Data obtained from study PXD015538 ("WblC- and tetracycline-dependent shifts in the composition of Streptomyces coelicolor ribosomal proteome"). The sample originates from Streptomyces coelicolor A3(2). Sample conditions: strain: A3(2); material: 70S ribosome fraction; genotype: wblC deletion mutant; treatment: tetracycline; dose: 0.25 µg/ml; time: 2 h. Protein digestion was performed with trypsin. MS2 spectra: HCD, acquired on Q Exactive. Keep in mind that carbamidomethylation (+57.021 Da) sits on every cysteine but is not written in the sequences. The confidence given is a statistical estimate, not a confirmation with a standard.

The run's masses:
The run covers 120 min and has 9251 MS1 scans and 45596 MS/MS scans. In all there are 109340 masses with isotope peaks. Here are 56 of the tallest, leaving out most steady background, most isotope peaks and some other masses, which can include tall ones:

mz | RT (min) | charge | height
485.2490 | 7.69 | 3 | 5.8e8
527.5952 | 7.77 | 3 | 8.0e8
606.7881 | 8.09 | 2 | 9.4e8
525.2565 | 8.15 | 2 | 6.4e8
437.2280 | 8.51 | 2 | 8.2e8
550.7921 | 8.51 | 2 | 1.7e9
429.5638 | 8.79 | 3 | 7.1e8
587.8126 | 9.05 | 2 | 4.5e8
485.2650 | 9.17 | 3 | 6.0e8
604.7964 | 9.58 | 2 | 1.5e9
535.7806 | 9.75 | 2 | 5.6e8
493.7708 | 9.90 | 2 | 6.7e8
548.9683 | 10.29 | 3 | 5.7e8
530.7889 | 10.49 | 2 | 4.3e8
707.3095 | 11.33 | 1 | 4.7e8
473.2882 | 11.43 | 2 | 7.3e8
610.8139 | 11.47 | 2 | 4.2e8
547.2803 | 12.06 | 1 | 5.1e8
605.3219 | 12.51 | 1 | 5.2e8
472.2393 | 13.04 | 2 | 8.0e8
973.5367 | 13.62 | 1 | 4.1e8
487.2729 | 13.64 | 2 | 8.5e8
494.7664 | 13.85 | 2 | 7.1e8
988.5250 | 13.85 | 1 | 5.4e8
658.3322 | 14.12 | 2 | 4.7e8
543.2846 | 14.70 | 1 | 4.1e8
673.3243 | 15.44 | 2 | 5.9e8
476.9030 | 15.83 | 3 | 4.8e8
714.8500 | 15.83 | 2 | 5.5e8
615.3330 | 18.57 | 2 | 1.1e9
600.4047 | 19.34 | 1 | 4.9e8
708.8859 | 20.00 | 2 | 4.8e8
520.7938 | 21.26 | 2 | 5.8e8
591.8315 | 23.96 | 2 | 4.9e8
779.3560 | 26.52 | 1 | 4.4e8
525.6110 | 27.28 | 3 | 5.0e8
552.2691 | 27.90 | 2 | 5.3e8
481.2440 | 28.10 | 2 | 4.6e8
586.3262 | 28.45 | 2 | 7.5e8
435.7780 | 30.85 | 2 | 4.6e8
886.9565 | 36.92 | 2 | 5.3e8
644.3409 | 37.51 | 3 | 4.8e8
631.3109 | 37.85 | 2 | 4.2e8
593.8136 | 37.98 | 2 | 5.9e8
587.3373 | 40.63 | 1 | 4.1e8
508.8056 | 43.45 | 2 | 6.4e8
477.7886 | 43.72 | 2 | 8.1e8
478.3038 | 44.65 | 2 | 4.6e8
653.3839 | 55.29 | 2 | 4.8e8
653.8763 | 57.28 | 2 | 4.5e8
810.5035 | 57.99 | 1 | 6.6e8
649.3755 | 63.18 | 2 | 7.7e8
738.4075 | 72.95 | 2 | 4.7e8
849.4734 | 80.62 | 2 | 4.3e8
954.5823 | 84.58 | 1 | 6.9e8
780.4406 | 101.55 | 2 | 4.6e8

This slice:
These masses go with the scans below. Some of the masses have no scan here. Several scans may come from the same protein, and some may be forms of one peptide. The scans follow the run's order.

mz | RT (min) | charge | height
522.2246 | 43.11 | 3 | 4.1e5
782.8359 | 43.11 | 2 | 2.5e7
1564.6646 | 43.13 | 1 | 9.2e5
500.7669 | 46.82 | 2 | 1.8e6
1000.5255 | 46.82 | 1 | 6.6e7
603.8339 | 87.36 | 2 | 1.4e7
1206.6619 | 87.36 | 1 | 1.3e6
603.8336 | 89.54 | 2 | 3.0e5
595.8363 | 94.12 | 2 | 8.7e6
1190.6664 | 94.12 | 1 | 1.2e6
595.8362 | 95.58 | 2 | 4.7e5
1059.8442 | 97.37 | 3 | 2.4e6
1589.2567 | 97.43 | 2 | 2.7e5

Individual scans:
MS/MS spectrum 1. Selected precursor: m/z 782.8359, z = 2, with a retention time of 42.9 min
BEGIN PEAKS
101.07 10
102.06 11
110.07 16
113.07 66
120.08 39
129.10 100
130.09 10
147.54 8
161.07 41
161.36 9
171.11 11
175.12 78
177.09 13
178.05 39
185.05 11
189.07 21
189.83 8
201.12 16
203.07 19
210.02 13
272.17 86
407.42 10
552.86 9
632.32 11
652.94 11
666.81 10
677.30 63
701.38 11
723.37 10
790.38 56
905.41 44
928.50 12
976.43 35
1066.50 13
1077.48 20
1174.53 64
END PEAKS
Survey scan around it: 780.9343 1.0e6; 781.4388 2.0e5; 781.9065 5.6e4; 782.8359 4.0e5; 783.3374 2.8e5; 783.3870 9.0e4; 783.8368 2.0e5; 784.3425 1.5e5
Marked peaks: 102.06 (imm. E) | 161.07 (a(2)) | 175.12 (y(1)) | 189.07 (b(2)) | 677.30 (y(6)) | 790.38 (y(7)) | 905.41 (y(8)) | 976.43 (y(9)) | 1077.48 (y(10)) | 1174.53 (y(11))
Top candidate: GMDSPTADIANMGER (99%)
Source protein: Probable cytosol aminopeptidase (pepA, Q9S2Q7)

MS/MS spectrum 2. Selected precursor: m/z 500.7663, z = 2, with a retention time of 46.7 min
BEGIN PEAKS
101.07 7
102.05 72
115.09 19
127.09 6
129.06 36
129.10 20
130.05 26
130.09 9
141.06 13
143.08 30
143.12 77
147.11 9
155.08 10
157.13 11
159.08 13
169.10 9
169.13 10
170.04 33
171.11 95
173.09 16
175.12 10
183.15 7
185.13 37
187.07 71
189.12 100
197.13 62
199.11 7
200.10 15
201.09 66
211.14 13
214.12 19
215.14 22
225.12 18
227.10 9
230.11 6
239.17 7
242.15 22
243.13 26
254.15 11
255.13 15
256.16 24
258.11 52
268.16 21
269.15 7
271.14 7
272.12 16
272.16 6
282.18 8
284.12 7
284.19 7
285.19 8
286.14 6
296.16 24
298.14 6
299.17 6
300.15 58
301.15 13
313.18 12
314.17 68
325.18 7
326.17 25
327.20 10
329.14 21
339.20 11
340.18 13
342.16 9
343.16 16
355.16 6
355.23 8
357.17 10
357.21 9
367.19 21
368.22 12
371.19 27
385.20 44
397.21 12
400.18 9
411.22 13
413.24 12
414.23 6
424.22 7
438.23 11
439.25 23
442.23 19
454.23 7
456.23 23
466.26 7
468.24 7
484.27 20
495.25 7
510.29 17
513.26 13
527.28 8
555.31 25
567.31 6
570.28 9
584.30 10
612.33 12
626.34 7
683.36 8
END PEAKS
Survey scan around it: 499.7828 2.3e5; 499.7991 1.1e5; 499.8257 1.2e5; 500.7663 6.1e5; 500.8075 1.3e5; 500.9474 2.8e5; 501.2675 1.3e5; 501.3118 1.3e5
Marked peaks: 102.05 (imm. E) | 143.12 (a(2)) | 171.11 (b(2)) | 189.12 (y(2)) | 200.10 (AAG internal) | 214.12 (AAA internal) | 256.16 (LAA internal) | 258.11 (AGE internal) | 271.14 (AAAG internal) | 272.16 (a(3)) | 296.16 (AEL-H2O internal) | 300.15 (b(3)) | 314.17 (AEL internal) | 327.20 (LAAA internal) | 329.14 (AAGE internal) | 357.17 (y(4)-H2O) | 371.19 (AGEL internal) | 385.20 (AELA internal) | 413.24 (b(4)) | 466.26 (b(5)-H2O) | 484.27 (b(5)) | 555.31 (b(6)) | 570.28 (y(7)-H2O) | 626.34 (b(7)) | 683.36 (b(8))
Top candidate: VAELAAAGELG (99%)
Source protein: Probable cytosol aminopeptidase (pepA, Q9S2Q7)

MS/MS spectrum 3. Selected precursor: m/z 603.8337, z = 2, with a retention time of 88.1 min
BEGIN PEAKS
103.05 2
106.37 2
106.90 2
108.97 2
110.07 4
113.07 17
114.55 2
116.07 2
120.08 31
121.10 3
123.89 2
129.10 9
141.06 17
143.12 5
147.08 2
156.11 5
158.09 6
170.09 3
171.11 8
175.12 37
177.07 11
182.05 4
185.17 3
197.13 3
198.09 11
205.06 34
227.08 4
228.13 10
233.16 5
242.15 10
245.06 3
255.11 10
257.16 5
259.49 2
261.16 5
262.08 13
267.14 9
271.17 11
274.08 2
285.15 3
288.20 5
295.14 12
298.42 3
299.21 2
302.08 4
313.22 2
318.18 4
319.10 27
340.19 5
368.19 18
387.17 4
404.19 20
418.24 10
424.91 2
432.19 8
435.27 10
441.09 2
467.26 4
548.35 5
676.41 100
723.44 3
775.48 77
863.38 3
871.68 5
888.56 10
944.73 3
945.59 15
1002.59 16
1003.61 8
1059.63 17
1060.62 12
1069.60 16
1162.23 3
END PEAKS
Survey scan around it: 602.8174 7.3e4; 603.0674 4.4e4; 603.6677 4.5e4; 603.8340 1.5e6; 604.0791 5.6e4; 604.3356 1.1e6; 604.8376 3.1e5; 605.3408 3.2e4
Marked peaks: 120.08 (imm. F) | 141.06 (b(2)-CH4SO) | 143.12 (GL-CO internal) | 158.09 (y(1)-NH3) | 171.11 (GL internal) | 175.12 (y(1)) | 177.07 (a(2)) | 198.09 (b(3)-CH4SO) | 205.06 (b(2)) | 228.13 (GGL internal) | 233.16 (LF-CO internal) | 242.15 (AGL internal) | 255.11 (b(4)-CH4SO) | 261.16 (LF internal) | 262.08 (b(3)) | 271.17 (y(2)-NH3) | 285.15 (GGGL internal) | 288.20 (y(2)) | 318.18 (GLF internal) | 319.10 (b(4)) | 368.19 (b(5)-CH4SO) | 404.19 (a(5)) | 418.24 (y(3)-NH3) | 432.19 (b(5)) | 435.27 (y(3)) | 467.26 (b(6)-CH4SO) | 548.35 (y(4)) | 676.41 (y(6)) | 775.48 (y(7)) | 888.56 (y(8)) | 945.59 (y(9)) | 1002.59 (y(10))
Top candidate: M[Oxidation]GGGLVAGLFLR (99%)
Source protein: Probable cytosol aminopeptidase (pepA, Q9S2Q7)

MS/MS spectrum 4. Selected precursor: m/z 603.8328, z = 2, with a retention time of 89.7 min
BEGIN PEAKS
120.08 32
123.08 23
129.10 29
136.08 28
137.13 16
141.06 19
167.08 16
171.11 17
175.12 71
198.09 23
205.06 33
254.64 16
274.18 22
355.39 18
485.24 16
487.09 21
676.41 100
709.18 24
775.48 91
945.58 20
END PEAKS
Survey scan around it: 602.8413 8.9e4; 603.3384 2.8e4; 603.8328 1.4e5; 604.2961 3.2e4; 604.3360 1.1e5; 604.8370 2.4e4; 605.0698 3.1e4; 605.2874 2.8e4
Same precursor as scan 3, but 2 min later. Recurring here: that scan's b(2), y(1), y(6), y(7) and y(9).
Marked peaks: 120.08 (imm. F) | 141.06 (b(2)-CH4SO) | 171.11 (GL internal) | 175.12 (y(1)) | 198.09 (b(3)-CH4SO) | 205.06 (b(2)) | 676.41 (y(6)) | 775.48 (y(7)) | 945.58 (y(9))
Top candidate: M[Oxidation]GGGLVAGLFLR (90%)
Source protein: Probable cytosol aminopeptidase (pepA, Q9S2Q7)

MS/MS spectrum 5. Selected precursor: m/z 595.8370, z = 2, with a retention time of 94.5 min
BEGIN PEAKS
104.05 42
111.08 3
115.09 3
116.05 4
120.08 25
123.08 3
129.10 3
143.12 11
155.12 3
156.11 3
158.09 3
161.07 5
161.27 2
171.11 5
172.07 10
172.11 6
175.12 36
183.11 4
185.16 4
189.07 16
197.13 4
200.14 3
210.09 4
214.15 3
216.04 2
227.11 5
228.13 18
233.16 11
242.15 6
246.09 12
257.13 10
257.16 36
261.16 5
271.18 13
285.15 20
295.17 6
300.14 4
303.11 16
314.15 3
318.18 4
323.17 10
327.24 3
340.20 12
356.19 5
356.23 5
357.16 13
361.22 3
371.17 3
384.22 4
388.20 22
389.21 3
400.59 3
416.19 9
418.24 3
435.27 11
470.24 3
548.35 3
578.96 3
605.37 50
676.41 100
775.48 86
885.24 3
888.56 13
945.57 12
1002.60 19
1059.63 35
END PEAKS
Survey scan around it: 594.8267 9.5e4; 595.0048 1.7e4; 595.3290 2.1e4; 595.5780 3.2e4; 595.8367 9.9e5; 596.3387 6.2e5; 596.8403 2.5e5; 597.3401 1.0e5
Compared with scan 4, this peptide measures about 15.99 Da lighter. The peaks in common include scan 4's y(1), y(6), y(7) and y(9). Moved by the same mass: scan 4's b(2) to 189.07.
Marked peaks: 104.05 (imm. M) | 120.08 (imm. F) | 143.12 (GL-CO internal) | 158.09 (y(1)-NH3) | 161.07 (a(2)) | 171.11 (GL internal) | 172.07 (GGG internal) | 175.12 (y(1)) | 189.07 (b(2)) | 228.13 (GGL internal) | 233.16 (LF-CO internal) | 242.15 (AGL internal) | 246.09 (b(3)) | 261.16 (LF internal) | 271.18 (y(2)-NH3) | 285.15 (GGGL internal) | 303.11 (b(4)) | 318.18 (GLF internal) | 388.20 (a(5)) | 416.19 (b(5)) | 418.24 (y(3)-NH3) | 435.27 (y(3)) | 548.35 (y(4)) | 605.37 (y(5)) | 676.41 (y(6)) | 775.48 (y(7)) | 888.56 (y(8)) | 945.57 (y(9)) | 1002.60 (y(10)) | 1059.63 (y(11))
Top candidate: MGGGLVAGLFLR (99%)
Source protein: Probable cytosol aminopeptidase (pepA, Q9S2Q7)

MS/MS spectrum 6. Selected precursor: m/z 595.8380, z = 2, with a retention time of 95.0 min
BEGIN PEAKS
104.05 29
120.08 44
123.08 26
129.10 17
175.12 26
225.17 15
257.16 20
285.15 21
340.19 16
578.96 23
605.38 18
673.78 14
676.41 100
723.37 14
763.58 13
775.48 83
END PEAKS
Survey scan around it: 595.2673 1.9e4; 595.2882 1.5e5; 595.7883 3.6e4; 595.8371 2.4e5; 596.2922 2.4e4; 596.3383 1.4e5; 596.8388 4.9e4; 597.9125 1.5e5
Same precursor as scan 5. Shared peaks include that scan's y(1), y(5), y(6) and y(7).
Marked peaks: 104.05 (imm. M) | 120.08 (imm. F) | 175.12 (y(1)) | 285.15 (GGGL internal) | 605.38 (y(5)) | 676.41 (y(6)) | 775.48 (y(7))
Top candidate: MGGGLVAGLFLR (90%)
Source protein: Probable cytosol aminopeptidase (pepA, Q9S2Q7)

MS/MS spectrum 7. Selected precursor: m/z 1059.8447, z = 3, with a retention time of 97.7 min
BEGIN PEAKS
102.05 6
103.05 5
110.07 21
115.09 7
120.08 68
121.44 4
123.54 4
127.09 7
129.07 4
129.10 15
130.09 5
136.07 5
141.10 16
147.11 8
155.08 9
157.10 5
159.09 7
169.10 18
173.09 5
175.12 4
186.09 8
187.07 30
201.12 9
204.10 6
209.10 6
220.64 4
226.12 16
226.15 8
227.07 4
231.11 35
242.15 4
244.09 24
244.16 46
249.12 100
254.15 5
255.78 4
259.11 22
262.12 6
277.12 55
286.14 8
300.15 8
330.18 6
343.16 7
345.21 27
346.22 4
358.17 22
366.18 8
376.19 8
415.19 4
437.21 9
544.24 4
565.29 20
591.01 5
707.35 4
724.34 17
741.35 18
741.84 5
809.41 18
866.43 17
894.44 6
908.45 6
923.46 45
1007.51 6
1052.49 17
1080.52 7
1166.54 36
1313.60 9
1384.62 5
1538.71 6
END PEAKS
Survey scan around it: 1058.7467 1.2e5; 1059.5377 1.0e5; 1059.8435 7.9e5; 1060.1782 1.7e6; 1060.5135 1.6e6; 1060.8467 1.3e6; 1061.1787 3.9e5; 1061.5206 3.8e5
Marked peaks: 102.05 (a(1)) | 110.07 (imm. H) | 120.08 (imm. F) | 127.09 (GP-CO internal) | 129.07 (AG internal) | 129.10 (y(1)-H2O) | 130.09 (y(1)-NH3) | 136.07 (imm. Y) | 141.10 (PA-CO internal) | 147.11 (y(1)) | 155.08 (GP internal) | 157.10 (VG internal) | 159.09 (imm. W) | 169.10 (PA internal) | 187.07 (GE internal) | 209.10 (AH internal) | 226.12 (AGP internal) | 226.15 (y(2)-H2O) | 242.15 (IAG internal) | 244.09 (NE internal) | 244.16 (y(2)) | 249.12 (a(2)) | 259.11 (b(2)-H2O) | 277.12 (b(2)) | 286.14 (VGE internal) | 300.15 (EGI internal) | 343.16 (VGEG internal) | 345.21 (y(3)) | 358.17 (b(3)-H2O) | 366.18 (HLD internal) | 376.19 (b(3)) | 415.19 (b(4)-H2O) | 437.21 (AHLD internal) | 544.24 (b(5)-H2O) | 565.29 (y(5)) | 741.35 (y(14)++) | 809.41 (y(7)) | 866.43 (y(8)) | 923.46 (y(9)) | 1052.49 (y(10)) | 1166.54 (y(11)) | 1313.60 (y(12)) | 1384.62 (y(13)) | 1538.71 (y(15))
Top candidate: EFVGEGITWAHLDIAGPAFNEGGPFGYTPK (90%)
Source protein: Probable cytosol aminopeptidase (pepA, Q9S2Q7)

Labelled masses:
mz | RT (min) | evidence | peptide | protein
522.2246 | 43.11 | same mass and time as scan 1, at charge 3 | GMDSPTADIANMGER | pepA
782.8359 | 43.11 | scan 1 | GMDSPTADIANMGER | pepA
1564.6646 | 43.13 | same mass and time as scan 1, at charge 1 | GMDSPTADIANMGER | pepA
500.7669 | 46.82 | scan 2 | VAELAAAGELG | pepA
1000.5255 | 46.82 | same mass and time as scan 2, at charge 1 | VAELAAAGELG | pepA
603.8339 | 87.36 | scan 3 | M[Oxidation]GGGLVAGLFLR | pepA
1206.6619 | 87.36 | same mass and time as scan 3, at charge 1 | M[Oxidation]GGGLVAGLFLR | pepA
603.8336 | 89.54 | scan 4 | M[Oxidation]GGGLVAGLFLR | pepA
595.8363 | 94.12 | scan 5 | MGGGLVAGLFLR | pepA
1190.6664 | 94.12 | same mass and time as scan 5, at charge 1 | MGGGLVAGLFLR | pepA
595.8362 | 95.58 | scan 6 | MGGGLVAGLFLR | pepA
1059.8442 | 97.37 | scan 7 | EFVGEGITWAHLDIAGPAFNEGGPFGYTPK | pepA
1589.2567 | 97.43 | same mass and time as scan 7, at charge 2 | EFVGEGITWAHLDIAGPAFNEGGPFGYTPK | pepA

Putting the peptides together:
- Scans 1, 2, 3, 4, 5, 6 and 7: 4 peptides of Probable cytosol aminopeptidase (pepA, Q9S2Q7). These scans cover residues 438-494 and 507-517 of its 517 residues.